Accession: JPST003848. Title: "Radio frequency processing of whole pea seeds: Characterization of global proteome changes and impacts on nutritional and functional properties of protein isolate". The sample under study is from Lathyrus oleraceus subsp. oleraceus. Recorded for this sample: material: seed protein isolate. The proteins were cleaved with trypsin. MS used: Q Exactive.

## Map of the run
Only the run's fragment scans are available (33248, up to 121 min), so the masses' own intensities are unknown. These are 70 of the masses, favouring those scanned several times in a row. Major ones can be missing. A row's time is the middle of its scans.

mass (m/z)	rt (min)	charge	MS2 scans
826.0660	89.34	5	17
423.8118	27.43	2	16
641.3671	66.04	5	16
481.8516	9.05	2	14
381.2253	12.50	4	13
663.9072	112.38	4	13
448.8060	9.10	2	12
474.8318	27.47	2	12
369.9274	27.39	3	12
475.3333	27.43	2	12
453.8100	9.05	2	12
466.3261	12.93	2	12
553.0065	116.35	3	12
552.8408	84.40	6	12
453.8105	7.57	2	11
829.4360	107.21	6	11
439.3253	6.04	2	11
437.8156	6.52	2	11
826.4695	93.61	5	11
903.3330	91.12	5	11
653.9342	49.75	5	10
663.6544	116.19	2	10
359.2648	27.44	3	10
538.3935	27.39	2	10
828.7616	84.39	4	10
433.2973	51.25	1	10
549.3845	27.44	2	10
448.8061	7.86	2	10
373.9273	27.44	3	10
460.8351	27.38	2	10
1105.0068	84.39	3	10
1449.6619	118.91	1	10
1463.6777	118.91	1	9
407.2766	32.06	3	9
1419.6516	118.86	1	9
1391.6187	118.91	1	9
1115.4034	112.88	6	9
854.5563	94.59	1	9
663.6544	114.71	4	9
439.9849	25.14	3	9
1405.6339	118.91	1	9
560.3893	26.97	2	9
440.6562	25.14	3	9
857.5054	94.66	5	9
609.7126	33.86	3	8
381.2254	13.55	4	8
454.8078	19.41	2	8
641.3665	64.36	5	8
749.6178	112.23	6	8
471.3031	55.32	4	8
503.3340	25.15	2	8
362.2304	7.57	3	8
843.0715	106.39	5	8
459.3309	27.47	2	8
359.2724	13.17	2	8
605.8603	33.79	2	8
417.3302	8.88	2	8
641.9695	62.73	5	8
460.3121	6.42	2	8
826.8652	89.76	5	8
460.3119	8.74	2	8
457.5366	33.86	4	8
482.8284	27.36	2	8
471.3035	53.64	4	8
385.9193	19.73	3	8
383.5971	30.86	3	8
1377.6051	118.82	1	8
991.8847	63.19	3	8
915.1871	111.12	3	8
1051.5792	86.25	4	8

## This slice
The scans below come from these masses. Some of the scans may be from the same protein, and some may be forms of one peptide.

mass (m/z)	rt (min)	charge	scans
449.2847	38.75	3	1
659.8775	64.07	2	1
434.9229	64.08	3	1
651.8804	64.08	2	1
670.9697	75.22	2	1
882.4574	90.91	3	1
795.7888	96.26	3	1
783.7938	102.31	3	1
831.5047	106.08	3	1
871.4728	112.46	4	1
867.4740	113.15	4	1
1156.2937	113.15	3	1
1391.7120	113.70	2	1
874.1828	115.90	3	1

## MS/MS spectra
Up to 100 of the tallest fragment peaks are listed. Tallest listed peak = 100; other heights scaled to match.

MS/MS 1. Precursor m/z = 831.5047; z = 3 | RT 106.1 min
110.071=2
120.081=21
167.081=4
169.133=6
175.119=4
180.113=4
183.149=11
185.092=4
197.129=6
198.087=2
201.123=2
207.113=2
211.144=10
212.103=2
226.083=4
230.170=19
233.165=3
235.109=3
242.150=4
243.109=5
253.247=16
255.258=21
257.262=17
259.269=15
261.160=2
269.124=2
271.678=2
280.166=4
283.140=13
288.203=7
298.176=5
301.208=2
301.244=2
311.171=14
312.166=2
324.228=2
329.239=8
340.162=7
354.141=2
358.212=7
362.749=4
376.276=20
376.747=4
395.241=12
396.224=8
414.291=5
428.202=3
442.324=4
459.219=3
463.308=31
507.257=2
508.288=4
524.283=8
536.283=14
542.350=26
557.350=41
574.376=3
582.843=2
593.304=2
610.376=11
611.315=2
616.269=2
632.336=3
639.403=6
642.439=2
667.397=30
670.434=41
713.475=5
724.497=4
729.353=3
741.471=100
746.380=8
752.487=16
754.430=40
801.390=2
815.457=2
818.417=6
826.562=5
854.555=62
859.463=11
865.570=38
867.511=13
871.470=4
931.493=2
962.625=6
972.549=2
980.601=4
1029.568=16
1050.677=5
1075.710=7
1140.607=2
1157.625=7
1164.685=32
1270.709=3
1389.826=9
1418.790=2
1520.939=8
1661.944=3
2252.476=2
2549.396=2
Peptide candidates: {"(tmt)-ALQPILPIFLQGLINGSAELR": 0.90}
Protein: TOG domain-containing protein (KIW84_030259, A0A9D5AZ25)
Assigned peaks: imm F (120.081), y1 (175.119), whole tag (230.170), y2 (288.203), b1 (301.208), internal-PIL (324.228), internal-PIF (358.212), b2 (414.291), b3 (542.350), y6 (632.336), b4 (639.403), a5 (724.497), y7-17 (729.353), y7 (746.380), b5 (752.487), y8 (859.463), b6 (865.570), b7 (962.625), y9 (972.549), y10 (1029.568), b8 (1075.710), y11-17 (1140.607), y11 (1157.625), y12 (1270.709), b12 (1520.939)

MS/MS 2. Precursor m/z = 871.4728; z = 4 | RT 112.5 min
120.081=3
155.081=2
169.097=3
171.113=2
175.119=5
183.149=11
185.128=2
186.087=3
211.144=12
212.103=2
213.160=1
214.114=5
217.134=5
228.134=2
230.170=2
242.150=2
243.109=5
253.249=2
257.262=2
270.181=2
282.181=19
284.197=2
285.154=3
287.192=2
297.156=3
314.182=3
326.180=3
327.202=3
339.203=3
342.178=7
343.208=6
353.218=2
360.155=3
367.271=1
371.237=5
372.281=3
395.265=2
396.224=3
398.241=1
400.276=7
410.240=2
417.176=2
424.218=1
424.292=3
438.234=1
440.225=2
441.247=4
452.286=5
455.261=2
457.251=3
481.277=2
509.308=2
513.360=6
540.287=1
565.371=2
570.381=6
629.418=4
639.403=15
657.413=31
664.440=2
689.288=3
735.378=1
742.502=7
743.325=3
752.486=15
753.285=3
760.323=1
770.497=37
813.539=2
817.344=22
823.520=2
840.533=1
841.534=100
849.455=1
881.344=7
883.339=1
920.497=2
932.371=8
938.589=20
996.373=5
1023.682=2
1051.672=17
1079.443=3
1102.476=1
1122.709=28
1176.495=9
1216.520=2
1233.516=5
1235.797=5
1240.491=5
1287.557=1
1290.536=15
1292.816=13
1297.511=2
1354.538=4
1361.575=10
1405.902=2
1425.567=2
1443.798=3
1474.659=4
Peptide candidates: {"[+229.1629]-GIIGSIAPLAIGLVVGANVLAGGPFDGAC[+45.9877]M[+15.9949]NPAR": 0.90}
Protein: Probable aquaporin TIP-type (KIW84_061473, A0A9D4W353)
Assigned peaks: imm F (120.081), internal-GP (155.081), internal-AP (169.097), internal-IG (171.113), y1 (175.119), internal-PL-28 (183.149), internal-IA (185.128), internal-AN (186.087), internal-PL (211.144), internal-NP (212.103), internal-LV (213.160), internal-VGA (228.134), whole tag (230.170), internal-AIG (242.150), internal-GAN (243.109), internal-GLV (270.181), internal-IAP (282.181), internal-IIG (284.197), internal-ANV (285.154), b1 (287.192), y3-17 (326.180), internal-NVL (327.202), internal-VGAN (342.178), y3 (343.208), internal-APLA (353.218), internal-PFD (360.155), a2 (372.281), internal-IAPL (395.265), internal-ANVL (398.241), b2 (400.276), internal-GPFD (417.176), y4-17 (440.225), internal-PLAIG (452.286), y4 (457.251), b3 (513.360), y5-64 (540.287), internal-PLAIGL (565.371), b4 (570.381), a5 (629.418), b5-18 (639.403), b5 (657.413), y6-64 (689.288), a6 (742.502), b6-18 (752.486), y6 (753.285), y7-64 (760.323), b6 (770.497), a7 (813.539), y8-64 (817.344), b7-18 (823.520), b7 (841.534), y8 (881.344), y9-64 (932.371), b8 (938.589), y9 (996.373), a9 (1023.682), b9 (1051.672), y10-64 (1079.443), b10 (1122.709), y11-64 (1176.495), y12-64 (1233.516), b11 (1235.797), y11 (1240.491), y13-64 (1290.536), b12 (1292.816), y12 (1297.511), y13 (1354.538), y14-64 (1361.575), b13 (1405.902), y14 (1425.567), y15-64 (1474.659)

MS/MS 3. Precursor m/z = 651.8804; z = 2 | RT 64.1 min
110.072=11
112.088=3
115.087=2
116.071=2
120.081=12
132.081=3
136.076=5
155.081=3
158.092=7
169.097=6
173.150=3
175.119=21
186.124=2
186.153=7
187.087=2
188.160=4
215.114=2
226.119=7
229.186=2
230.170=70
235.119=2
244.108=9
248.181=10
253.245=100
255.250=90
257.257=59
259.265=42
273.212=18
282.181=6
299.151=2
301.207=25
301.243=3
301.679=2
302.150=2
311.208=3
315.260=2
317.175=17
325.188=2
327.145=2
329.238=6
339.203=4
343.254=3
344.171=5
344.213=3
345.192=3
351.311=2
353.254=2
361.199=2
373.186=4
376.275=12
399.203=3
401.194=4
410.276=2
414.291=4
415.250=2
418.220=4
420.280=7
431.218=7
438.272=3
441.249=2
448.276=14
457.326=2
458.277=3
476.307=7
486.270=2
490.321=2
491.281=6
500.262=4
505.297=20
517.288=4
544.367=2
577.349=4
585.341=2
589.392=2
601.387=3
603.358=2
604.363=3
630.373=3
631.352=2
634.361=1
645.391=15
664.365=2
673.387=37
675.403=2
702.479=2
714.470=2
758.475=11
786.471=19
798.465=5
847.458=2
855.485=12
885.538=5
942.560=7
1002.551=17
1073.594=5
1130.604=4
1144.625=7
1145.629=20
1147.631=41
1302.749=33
Peptide candidates: {"(tmt)-AFGPALVGWR": 0.99}
Protein: Probable aquaporin TIP-type (KIW84_061473, A0A9D4W353)
Assigned peaks: imm R-17 (112.088), imm F (120.081), y1-17 (158.092), y1 (175.119), internal-GPA (226.119), whole tag (230.170), a1 (273.212), internal-PAL (282.181), b1 (301.207), internal-FGP (302.150), internal-GPAL (339.203), y2-17 (344.171), y2 (361.199), internal-FGPA (373.186), y3-17 (401.194), y3 (418.220), a2 (420.280), internal-PALVG (438.272), b2 (448.276), y4-17 (500.262), b3 (505.297), y4 (517.288), y5 (630.373), a5 (645.391), b5 (673.387), a6 (758.475), b6 (786.471), y7 (798.465), y8 (855.485), b7 (885.538), b8 (942.560), y9 (1002.551), precursor (1302.749)

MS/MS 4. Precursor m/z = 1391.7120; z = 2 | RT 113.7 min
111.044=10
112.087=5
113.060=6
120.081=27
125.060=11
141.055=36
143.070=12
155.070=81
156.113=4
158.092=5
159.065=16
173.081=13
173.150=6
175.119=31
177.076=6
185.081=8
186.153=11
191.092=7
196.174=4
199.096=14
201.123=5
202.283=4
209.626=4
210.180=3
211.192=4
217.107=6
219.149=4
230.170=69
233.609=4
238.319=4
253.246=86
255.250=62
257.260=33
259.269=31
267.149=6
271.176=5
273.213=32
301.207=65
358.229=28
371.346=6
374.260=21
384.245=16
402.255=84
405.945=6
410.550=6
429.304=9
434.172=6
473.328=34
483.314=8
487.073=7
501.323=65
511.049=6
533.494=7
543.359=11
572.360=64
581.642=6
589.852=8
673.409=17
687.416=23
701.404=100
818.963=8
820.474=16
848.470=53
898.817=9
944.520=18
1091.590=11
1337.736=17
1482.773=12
Peptide candidates: {"[+229.1629]-ATVAEFFSTC[+45.9877]IFVFAGEGSALALR": 0.90}
Protein: Probable aquaporin TIP-type (KIW84_061473, A0A9D4W353)
Assigned peaks: imm R-17 (112.087), imm F (120.081), y1-17 (158.092), y1 (175.119), internal-TV (201.123), whole tag (230.170), y2-17 (271.176), a1 (273.213), b1 (301.207), a2 (374.260), b2-18 (384.245), b2 (402.255), a3 (473.328), b3-18 (483.314), b3 (501.323), y5 (543.359), b4 (572.360), a5 (673.409), y7 (687.416), b5 (701.404), a6 (820.474), b6 (848.470), y10 (944.520), y11 (1091.590)

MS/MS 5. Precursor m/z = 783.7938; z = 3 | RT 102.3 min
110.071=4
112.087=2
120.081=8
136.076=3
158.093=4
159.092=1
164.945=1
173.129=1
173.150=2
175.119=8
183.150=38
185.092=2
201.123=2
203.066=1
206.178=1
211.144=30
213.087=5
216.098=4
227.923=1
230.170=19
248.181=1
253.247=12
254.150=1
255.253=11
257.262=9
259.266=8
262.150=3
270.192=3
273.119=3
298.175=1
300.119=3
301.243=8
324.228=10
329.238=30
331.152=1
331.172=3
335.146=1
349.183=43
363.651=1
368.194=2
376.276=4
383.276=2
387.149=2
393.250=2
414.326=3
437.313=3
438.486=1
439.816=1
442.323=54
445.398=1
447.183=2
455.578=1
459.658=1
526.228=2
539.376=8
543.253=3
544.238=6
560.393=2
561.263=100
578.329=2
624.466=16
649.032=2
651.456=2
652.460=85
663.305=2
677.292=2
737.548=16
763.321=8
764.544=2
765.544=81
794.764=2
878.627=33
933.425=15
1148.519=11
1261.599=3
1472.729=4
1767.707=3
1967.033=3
Peptide candidates: {"(tmt)-VLPLIIPILSQGLSDPDSSR": 0.99}
Protein: TOG domain-containing protein (KIW84_030259, A0A9D5AZ25)
Assigned peaks: imm R-17 (112.087), y1-17 (158.093), internal-LS-28 (173.129), y1 (175.119), internal-LP-28 (183.150), internal-DP-28 (185.092), internal-LS (201.123), internal-SD (203.066), internal-LP (211.144), internal-DP (213.087), internal-SQ (216.098), whole tag (230.170), y2 (262.150), internal-SQG (273.119), internal-SDP (300.119), a1 (301.243), internal-LPL (324.228), b1 (329.238), y3-18 (331.172), y3 (349.183), internal-PDSS (387.149), a2 (414.326), internal-LPLI (437.313), b2 (442.323), y4-17 (447.183), b3 (539.376), y5-18 (543.253), y5-17 (544.238), y5 (561.263), a4 (624.466), b4 (652.460), a5 (737.548), y7 (763.321), b5 (765.544), b6 (878.627), y9 (933.425), y11 (1148.519), y12 (1261.599)

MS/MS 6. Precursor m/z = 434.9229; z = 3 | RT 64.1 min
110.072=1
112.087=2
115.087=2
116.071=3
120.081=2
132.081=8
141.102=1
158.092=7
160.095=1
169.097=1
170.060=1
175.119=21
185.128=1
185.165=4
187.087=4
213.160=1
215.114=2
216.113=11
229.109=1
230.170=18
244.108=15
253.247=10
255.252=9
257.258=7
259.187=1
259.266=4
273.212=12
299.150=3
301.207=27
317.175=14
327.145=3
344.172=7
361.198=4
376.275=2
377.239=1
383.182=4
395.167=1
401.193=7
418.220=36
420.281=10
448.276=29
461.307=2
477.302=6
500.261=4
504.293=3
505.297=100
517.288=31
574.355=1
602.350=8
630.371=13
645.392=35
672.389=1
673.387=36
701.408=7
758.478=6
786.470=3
Same neutral mass as scan 3, at another charge and at about the same time. Recurring here: scan 3's b3, b5, b6, y1, y2, y3, y4 and y5.
Peptide candidates: {"(tmt)-AFGPALVGWR": 0.99}
Protein: Probable aquaporin TIP-type (KIW84_061473, A0A9D4W353)
Assigned peaks: imm R-17 (112.087), imm F (120.081), internal-PA-28 (141.102), y1-17 (158.092), internal-PA (169.097), y1 (175.119), internal-AL (185.128), internal-LV-28 (185.165), internal-LV (213.160), internal-GW-28 (216.113), whole tag (230.170), internal-GW (244.108), a1 (273.212), b1 (301.207), y2-17 (344.172), y2 (361.198), y3-17 (401.193), y3 (418.220), a2 (420.281), b2 (448.276), a3 (477.302), y4-17 (500.261), b3 (505.297), y4 (517.288), a4 (574.355), b4 (602.350), y5 (630.371), a5 (645.392), b5 (673.387), y6 (701.408), a6 (758.478), b6 (786.470)

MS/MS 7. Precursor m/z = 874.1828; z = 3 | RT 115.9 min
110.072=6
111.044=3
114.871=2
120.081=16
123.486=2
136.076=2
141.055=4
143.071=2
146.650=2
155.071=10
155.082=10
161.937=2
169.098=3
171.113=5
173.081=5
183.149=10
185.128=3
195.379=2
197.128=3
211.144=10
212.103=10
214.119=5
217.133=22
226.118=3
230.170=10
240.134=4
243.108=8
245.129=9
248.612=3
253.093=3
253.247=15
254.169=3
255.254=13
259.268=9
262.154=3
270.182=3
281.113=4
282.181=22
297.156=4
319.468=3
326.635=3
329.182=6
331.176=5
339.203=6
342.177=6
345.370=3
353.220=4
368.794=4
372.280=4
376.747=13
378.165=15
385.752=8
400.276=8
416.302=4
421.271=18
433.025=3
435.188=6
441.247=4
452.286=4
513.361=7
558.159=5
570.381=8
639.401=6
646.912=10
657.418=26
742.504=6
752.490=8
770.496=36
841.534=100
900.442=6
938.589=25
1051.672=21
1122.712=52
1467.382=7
Relative to scan 2, this peptide measures about 862.34 Da lighter. The peaks in common include that scan's b3, b4, b5, b6, b7, b8, b9 and b10. Shifted by that mass: scan 2's y11 to 378.165 (y3 here).
Peptide candidates: {"(tmt)-GIIGSIAPLAIGLVVGANVLAGGPFD": 0.90}
Protein: Probable aquaporin TIP-type (KIW84_061473, A0A9D4W353)
Assigned peaks: imm F (120.081), internal-GP (155.082), internal-AP (169.098), internal-IG (171.113), internal-PL-28 (183.149), internal-IA (185.128), internal-PL (211.144), internal-GGP (212.103), internal-NV (214.119), internal-PF-28 (217.133), whole tag (230.170), internal-GAN (243.108), internal-PF (245.129), internal-GLV (270.182), y2 (281.113), internal-IAP (282.181), internal-GSIA (329.182), internal-VGAN (342.177), internal-APLA (353.220), a2 (372.280), y3 (378.165), b2 (400.276), y4 (435.188), internal-PLAIG (452.286), b3 (513.361), b4 (570.381), b5-18 (639.401), b5 (657.418), a6 (742.504), b6-18 (752.490), b6 (770.496), b7 (841.534), b8 (938.589), b9 (1051.672), b10 (1122.712)

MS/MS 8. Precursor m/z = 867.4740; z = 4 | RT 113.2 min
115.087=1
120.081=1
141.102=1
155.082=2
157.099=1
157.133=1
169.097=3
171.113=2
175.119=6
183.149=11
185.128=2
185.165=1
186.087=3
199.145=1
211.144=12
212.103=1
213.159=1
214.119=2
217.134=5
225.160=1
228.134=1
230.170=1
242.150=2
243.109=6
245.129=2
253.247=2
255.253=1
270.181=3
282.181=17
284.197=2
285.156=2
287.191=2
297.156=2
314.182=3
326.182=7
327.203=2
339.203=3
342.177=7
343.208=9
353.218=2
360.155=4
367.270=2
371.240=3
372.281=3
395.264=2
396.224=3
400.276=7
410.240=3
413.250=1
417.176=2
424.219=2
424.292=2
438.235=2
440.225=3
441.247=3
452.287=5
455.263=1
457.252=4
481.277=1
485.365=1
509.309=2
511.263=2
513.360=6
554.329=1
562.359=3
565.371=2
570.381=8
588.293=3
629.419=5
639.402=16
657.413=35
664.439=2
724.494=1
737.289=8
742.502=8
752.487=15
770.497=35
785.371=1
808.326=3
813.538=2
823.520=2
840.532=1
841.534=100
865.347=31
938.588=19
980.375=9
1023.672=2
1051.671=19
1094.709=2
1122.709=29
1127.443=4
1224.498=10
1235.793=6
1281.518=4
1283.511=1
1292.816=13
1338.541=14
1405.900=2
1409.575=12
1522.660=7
Relative to scan 2, this peptide measures about 16.00 Da lighter. The peaks in common include that scan's b9, b10, b11, b12, b13, y1, y3 and y4. Moved by the same mass: that scan's y6 to 737.289, y8 to 865.347, y9 to 980.375, y11 to 1224.498, y12 to 1281.518.
Peptide candidates: {"[+229.1629]-GIIGSIAPLAIGLVVGANVLAGGPFDGAC[+45.9877]MNPAR": 0.90}
Protein: Probable aquaporin TIP-type (KIW84_061473, A0A9D4W353)
Assigned peaks: imm F (120.081), internal-AP-28 (141.102), internal-GP (155.082), internal-IA-28 (157.133), internal-AP (169.097), internal-IG (171.113), y1 (175.119), internal-PL-28 (183.149), internal-IA (185.128), internal-LV-28 (185.165), internal-AN (186.087), internal-VV (199.145), internal-PL (211.144), internal-NP (212.103), internal-LV (213.159), internal-NV (214.119), internal-PF-28 (217.134), internal-VGA (228.134), whole tag (230.170), internal-AIG (242.150), internal-GAN (243.109), internal-PF (245.129), internal-GLV (270.181), internal-IAP (282.181), internal-IIG (284.197), internal-ANV (285.156), b1 (287.191), y3-17 (326.182), internal-NVL (327.203), internal-VGAN (342.177), y3 (343.208), internal-APLA (353.218), internal-PFD (360.155), a2 (372.281), internal-IAPL (395.264), b2 (400.276), internal-GPFD (417.176), y4-17 (440.225), internal-PLAIG (452.287), y4 (457.252), a3 (485.365), b3 (513.360), internal-PLAIGL (565.371), b4 (570.381), y5 (588.293), a5 (629.419), b5-18 (639.402), b5 (657.413), y6 (737.289), a6 (742.502), b6-18 (752.487), b6 (770.497), y7 (808.326), a7 (813.538), b7-18 (823.520), b7 (841.534), y8 (865.347), b8 (938.588), y9 (980.375), a9 (1023.672), b9 (1051.671), a10 (1094.709), b10 (1122.709), y10 (1127.443), y11 (1224.498), b11 (1235.793), y12 (1281.518), b12 (1292.816), y13 (1338.541), b13 (1405.900), y14 (1409.575), y15 (1522.660)

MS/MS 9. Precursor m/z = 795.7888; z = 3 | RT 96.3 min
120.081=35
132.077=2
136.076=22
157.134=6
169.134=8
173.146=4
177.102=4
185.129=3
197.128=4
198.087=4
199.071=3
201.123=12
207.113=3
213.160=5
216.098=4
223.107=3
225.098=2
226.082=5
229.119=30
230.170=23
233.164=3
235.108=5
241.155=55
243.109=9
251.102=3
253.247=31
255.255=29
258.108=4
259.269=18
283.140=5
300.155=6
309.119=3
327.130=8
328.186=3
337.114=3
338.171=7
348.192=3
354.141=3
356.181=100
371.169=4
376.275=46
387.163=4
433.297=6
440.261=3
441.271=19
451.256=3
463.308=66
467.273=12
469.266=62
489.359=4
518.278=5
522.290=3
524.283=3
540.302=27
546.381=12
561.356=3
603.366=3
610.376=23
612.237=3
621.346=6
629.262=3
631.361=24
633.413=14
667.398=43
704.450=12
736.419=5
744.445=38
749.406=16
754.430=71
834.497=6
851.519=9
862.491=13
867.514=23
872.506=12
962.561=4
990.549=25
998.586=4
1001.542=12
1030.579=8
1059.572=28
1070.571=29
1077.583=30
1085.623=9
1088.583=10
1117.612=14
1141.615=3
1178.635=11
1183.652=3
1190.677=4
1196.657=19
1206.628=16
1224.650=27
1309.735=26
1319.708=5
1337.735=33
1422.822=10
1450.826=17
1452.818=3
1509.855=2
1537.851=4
Peptide candidates: {"(tmt)-SSNIIQESLVSFFASGLK(tmt)": 0.99}
Protein: TOG domain-containing protein (KIW84_030259, A0A9D5AZ25)
Assigned peaks: imm F (120.081), whole tag (230.170), y1 (376.275), y2 (489.359), b3 (518.278), y3 (546.381), a4 (603.366), b4 (631.361), y4 (633.413), y5 (704.450), b5 (744.445), y6-17 (834.497), y6 (851.519), b6 (872.506), y7 (998.586), b7 (1001.542), b8-18 (1070.571), y8 (1085.623), b8 (1088.583), b9-18 (1183.652)

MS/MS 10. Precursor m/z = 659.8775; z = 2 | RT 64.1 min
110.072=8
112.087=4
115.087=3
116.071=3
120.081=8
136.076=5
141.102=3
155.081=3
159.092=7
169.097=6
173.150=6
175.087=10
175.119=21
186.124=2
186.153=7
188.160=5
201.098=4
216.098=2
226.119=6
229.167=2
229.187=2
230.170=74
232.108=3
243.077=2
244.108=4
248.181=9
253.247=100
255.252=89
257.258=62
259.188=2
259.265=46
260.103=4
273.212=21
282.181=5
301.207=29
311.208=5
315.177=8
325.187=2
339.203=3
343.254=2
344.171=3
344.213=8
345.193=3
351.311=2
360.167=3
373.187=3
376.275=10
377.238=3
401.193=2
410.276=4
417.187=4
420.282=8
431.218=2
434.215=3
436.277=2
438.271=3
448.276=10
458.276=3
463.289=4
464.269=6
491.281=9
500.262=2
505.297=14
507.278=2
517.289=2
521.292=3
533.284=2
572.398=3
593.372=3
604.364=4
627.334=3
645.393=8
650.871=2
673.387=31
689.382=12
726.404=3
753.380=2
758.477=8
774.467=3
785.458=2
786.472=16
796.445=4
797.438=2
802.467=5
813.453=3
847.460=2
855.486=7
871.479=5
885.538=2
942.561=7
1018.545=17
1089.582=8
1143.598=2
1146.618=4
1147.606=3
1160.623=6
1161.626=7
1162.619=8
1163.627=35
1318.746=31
Against scan 6, this peptide measures about 15.99 Da heavier. Shared peaks include scan 6's b1, b2, b3, b5, b6 and y1. Shifted by that mass: that scan's y3 to 434.215, y4 to 533.284.
Peptide candidates: {"(tmt)-AFGPALVGW(ox)R": 0.90}
Protein: Probable aquaporin TIP-type (KIW84_061473, A0A9D4W353)
Assigned peaks: imm R-17 (112.087), imm F (120.081), imm W (159.092), y1 (175.119), internal-GPA (226.119), whole tag (230.170), a1 (273.212), internal-PAL (282.181), b1 (301.207), y5-17^2+ (315.177), internal-GPAL (339.203), y2-17 (360.167), internal-FGPA (373.187), y3-17 (417.187), a2 (420.282), y3 (434.215), internal-PALVG (438.271), b2 (448.276), b3 (505.297), y4 (533.284), a5 (645.393), precursor-18^2+ (650.871), b5 (673.387), a6 (758.477), b6 (786.472), y7-17 (797.438), y8 (871.479), b7 (885.538), b8 (942.561), y9 (1018.545), precursor (1318.746)

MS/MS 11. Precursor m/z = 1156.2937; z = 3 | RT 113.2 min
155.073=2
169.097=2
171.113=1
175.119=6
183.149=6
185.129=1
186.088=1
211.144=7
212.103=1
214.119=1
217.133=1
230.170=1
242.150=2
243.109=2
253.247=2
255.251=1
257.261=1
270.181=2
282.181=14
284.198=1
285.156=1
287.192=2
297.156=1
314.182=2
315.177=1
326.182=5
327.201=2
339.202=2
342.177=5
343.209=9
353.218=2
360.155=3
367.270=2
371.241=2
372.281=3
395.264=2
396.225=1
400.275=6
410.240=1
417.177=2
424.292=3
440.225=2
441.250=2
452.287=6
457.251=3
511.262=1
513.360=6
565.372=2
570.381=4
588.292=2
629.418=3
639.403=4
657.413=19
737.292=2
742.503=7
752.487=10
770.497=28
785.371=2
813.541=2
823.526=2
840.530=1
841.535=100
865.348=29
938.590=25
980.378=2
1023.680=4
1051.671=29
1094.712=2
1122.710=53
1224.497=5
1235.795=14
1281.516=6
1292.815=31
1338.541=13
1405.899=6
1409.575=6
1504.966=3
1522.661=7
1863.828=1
Same neutral mass as scan 8, in a different charge state and at about the same time. Shared peaks include that scan's y6, y8, y9, y11, y12, y13, y14 and y15.
Peptide candidates: {"[+229.1629]-GIIGSIAPLAIGLVVGANVLAGGPFDGAC[+45.9877]MNPAR": 0.90}
Protein: Probable aquaporin TIP-type (KIW84_061473, A0A9D4W353)
Assigned peaks: internal-AP (169.097), internal-IG (171.113), y1 (175.119), internal-PL-28 (183.149), internal-IA (185.129), internal-AN (186.088), internal-PL (211.144), internal-NP (212.103), internal-NV (214.119), whole tag (230.170), internal-AIG (242.150), internal-GAN (243.109), internal-GLV (270.181), internal-IAP (282.181), internal-IIG (284.198), internal-ANV (285.156), b1 (287.192), y3-17 (326.182), internal-NVL (327.201), internal-VGAN (342.177), y3 (343.209), internal-APLA (353.218), internal-PFD (360.155), a2 (372.281), internal-IAPL (395.264), b2 (400.275), internal-GPFD (417.177), y4-17 (440.225), internal-PLAIG (452.287), y4 (457.251), b3 (513.360), internal-PLAIGL (565.372), b4 (570.381), y5 (588.292), a5 (629.418), b5-18 (639.403), b5 (657.413), y6 (737.292), a6 (742.503), b6-18 (752.487), b6 (770.497), a7 (813.541), b7-18 (823.526), b7 (841.535), y8 (865.348), b8 (938.590), y9 (980.378), a9 (1023.680), b9 (1051.671), a10 (1094.712), b10 (1122.710), y11 (1224.497), b11 (1235.795), y12 (1281.516), b12 (1292.815), y13 (1338.541), b13 (1405.899), y14 (1409.575), b14 (1504.966), y15 (1522.661), y19 (1863.828)

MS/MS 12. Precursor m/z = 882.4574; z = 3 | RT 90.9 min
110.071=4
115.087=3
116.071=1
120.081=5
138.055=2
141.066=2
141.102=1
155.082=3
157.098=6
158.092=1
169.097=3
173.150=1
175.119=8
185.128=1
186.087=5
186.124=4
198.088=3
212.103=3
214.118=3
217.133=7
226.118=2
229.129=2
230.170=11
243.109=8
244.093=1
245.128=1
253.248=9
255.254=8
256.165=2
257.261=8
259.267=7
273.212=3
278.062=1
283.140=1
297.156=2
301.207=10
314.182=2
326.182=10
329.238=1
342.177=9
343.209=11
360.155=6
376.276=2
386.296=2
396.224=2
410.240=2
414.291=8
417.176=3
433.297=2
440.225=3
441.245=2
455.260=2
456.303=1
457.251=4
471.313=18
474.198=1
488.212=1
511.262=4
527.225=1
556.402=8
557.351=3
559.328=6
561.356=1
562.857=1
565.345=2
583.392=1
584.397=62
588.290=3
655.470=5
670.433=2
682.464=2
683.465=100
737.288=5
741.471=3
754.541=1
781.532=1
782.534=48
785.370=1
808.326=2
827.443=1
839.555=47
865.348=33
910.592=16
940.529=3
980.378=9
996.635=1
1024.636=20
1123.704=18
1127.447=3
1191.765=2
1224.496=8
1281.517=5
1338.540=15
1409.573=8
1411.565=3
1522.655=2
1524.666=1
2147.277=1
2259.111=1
Compared with scan 11, this peptide measures about 821.51 Da lighter. Shared peaks include that scan's y6, y8, y9, y11, y12, y13, y14 and y15. Moved by the same mass: scan 11's b10 to 301.207 (b1 here), b11 to 414.291 (b2 here), b12 to 471.313 (b3 here), b13 to 584.397 (b4 here), b14 to 683.465 (b5 here).
Peptide candidates: {"[+229.1629]-AIGLVVGANVLAGGPFDGAC[+45.9877]MNPAR": 0.90}
Protein: Probable aquaporin TIP-type (KIW84_061473, A0A9D4W353)
Assigned peaks: imm F (120.081), internal-PA-28 (141.102), internal-GP (155.082), internal-VG (157.098), y1-17 (158.092), internal-PA (169.097), y1 (175.119), internal-LA (185.128), internal-AN (186.087), internal-NV-28 (186.124), internal-NP (212.103), internal-NV (214.118), internal-PF-28 (217.133), y4^2+ (229.129), whole tag (230.170), internal-GAN (243.109), internal-DGA (244.093), internal-PF (245.128), internal-VVG (256.165), a1 (273.212), internal-GAC[+45.9877] (278.062), internal-NPA (283.140), b1 (301.207), y3-17 (326.182), internal-VGAN (342.177), y3 (343.209), internal-PFD (360.155), a2 (386.296), b2 (414.291), internal-GPFD (417.176), y4-17 (440.225), y4 (457.251), b3 (471.313), internal-PFDGA (488.212), a4 (556.402), b4 (584.397), y5 (588.290), a5 (655.470), b5 (683.465), y6 (737.288), a6 (754.541), b6 (782.534), y7 (808.326), b7 (839.555), y8 (865.348), b8 (910.592), y9 (980.378), a9 (996.635), b9 (1024.636), b10 (1123.704), y10 (1127.447), y11 (1224.496), y12 (1281.517), y13 (1338.540), y14 (1409.573), y15 (1522.655)

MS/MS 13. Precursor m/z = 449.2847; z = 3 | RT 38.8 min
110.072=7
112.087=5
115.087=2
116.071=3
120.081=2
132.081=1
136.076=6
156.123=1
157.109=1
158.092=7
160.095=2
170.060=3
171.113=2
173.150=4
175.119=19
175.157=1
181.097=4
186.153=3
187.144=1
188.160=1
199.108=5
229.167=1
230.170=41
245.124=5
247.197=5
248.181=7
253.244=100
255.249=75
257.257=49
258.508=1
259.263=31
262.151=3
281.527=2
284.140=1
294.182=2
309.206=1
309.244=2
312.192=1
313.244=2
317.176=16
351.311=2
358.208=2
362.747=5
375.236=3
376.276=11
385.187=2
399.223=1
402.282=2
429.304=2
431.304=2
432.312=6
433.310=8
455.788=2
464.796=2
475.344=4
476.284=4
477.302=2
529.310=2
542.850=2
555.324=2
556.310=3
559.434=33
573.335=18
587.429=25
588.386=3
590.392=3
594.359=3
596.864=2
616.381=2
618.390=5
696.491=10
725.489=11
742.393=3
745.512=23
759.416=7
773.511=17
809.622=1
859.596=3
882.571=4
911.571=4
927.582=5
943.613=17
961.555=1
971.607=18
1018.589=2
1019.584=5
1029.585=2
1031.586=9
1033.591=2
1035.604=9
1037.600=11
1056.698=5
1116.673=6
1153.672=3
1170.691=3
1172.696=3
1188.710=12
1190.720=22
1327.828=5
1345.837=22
Peptide candidates: {"(tmt)-K(tmt)WPTISR": 0.99}
Protein: Gfo/Idh/MocA-like oxidoreductase N-terminal domain-containing protein (KIW84_012615, A0A9D5GWY1)
Assigned peaks: imm R-17 (112.087), y1-18 (157.109), y1-17 (158.092), y1 (175.119), whole tag (230.170), y2-17 (245.124), y2 (262.151), internal-PTI-18 (294.182), internal-PTI (312.192), y3-17 (358.208), y3 (375.236), internal-WPT (385.187), internal-PTIS (399.223), y4 (476.284), b4-18^2+ (477.302), b5^2+ (542.850), y5-18 (555.324), y5-17 (556.310), a1 (559.434), y5 (573.335), b1 (587.429), y6-17 (742.393), a2 (745.512), y6 (759.416), b2 (773.511), a4 (943.613), b4 (971.607), precursor (1345.837)

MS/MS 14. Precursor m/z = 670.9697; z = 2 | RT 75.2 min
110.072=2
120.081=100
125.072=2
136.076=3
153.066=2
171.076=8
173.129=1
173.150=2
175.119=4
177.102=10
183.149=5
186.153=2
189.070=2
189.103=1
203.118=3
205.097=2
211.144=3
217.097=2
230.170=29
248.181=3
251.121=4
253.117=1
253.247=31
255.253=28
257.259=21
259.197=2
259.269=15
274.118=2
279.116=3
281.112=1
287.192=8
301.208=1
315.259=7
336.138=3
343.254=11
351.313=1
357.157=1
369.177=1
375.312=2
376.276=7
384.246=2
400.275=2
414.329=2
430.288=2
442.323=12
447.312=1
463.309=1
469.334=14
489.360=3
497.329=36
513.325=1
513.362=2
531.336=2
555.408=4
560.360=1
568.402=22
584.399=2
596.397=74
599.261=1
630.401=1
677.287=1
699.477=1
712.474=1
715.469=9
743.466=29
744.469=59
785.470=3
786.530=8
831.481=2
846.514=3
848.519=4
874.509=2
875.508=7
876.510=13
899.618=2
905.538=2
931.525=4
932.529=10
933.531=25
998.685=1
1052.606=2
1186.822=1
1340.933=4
Peptide candidates: {"(tmt)-LVLPSLLK(tmt)": 0.90}
Protein: TOG domain-containing protein (KIW84_030259, A0A9D5AZ25)
Assigned peaks: whole tag (230.170), a1 (315.259), b1 (343.254), y1 (376.276), a2 (414.329), b2 (442.323), y2 (489.360), b3 (555.408), y5 (786.530), y6 (899.618), y7 (998.685), precursor (1340.933)

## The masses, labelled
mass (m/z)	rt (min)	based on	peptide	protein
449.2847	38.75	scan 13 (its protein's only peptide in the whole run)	(tmt)-K(tmt)WPTISR	Gfo/Idh/MocA-like oxidoreductase N-terminal domain-containing protein (A0A9D5GWY1) (rests on one peptide)
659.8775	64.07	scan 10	(tmt)-AFGPALVGW(ox)R	Probable aquaporin TIP-type (A0A9D4W353)
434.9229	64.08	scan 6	(tmt)-AFGPALVGWR	Probable aquaporin TIP-type (A0A9D4W353)
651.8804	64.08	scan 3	(tmt)-AFGPALVGWR	Probable aquaporin TIP-type (A0A9D4W353)
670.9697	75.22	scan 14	(tmt)-LVLPSLLK(tmt)	TOG domain-containing protein (A0A9D5AZ25)
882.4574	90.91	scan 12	[+229.1629]-AIGLVVGANVLAGGPFDGAC[+45.9877]MNPAR	Probable aquaporin TIP-type (A0A9D4W353)
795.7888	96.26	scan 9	(tmt)-SSNIIQESLVSFFASGLK(tmt)	TOG domain-containing protein (A0A9D5AZ25)
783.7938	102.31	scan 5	(tmt)-VLPLIIPILSQGLSDPDSSR	TOG domain-containing protein (A0A9D5AZ25)
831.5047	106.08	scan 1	(tmt)-ALQPILPIFLQGLINGSAELR	TOG domain-containing protein (A0A9D5AZ25)
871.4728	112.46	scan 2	[+229.1629]-GIIGSIAPLAIGLVVGANVLAGGPFDGAC[+45.9877]M[+15.9949]NPAR	Probable aquaporin TIP-type (A0A9D4W353)
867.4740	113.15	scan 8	[+229.1629]-GIIGSIAPLAIGLVVGANVLAGGPFDGAC[+45.9877]MNPAR	Probable aquaporin TIP-type (A0A9D4W353)
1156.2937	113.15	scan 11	[+229.1629]-GIIGSIAPLAIGLVVGANVLAGGPFDGAC[+45.9877]MNPAR	Probable aquaporin TIP-type (A0A9D4W353)
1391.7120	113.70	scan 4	[+229.1629]-ATVAEFFSTC[+45.9877]IFVFAGEGSALALR	Probable aquaporin TIP-type (A0A9D4W353)
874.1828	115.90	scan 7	(tmt)-GIIGSIAPLAIGLVVGANVLAGGPFD	Probable aquaporin TIP-type (A0A9D4W353)

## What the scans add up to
- Scans 1, 5, 9 and 14: 4 peptides of TOG domain-containing protein (KIW84_030259, A0A9D5AZ25). These scans cover residues 407-424, 1460-1467, 1922-1941 and 2228-2248 of its 2631 residues.
- Scans 2, 3, 4, 6, 7, 8, 10, 11 and 12: 5 peptides of Probable aquaporin TIP-type (KIW84_061473, A0A9D4W353). These scans cover residues 22-45 and 169-212 of its 259 residues.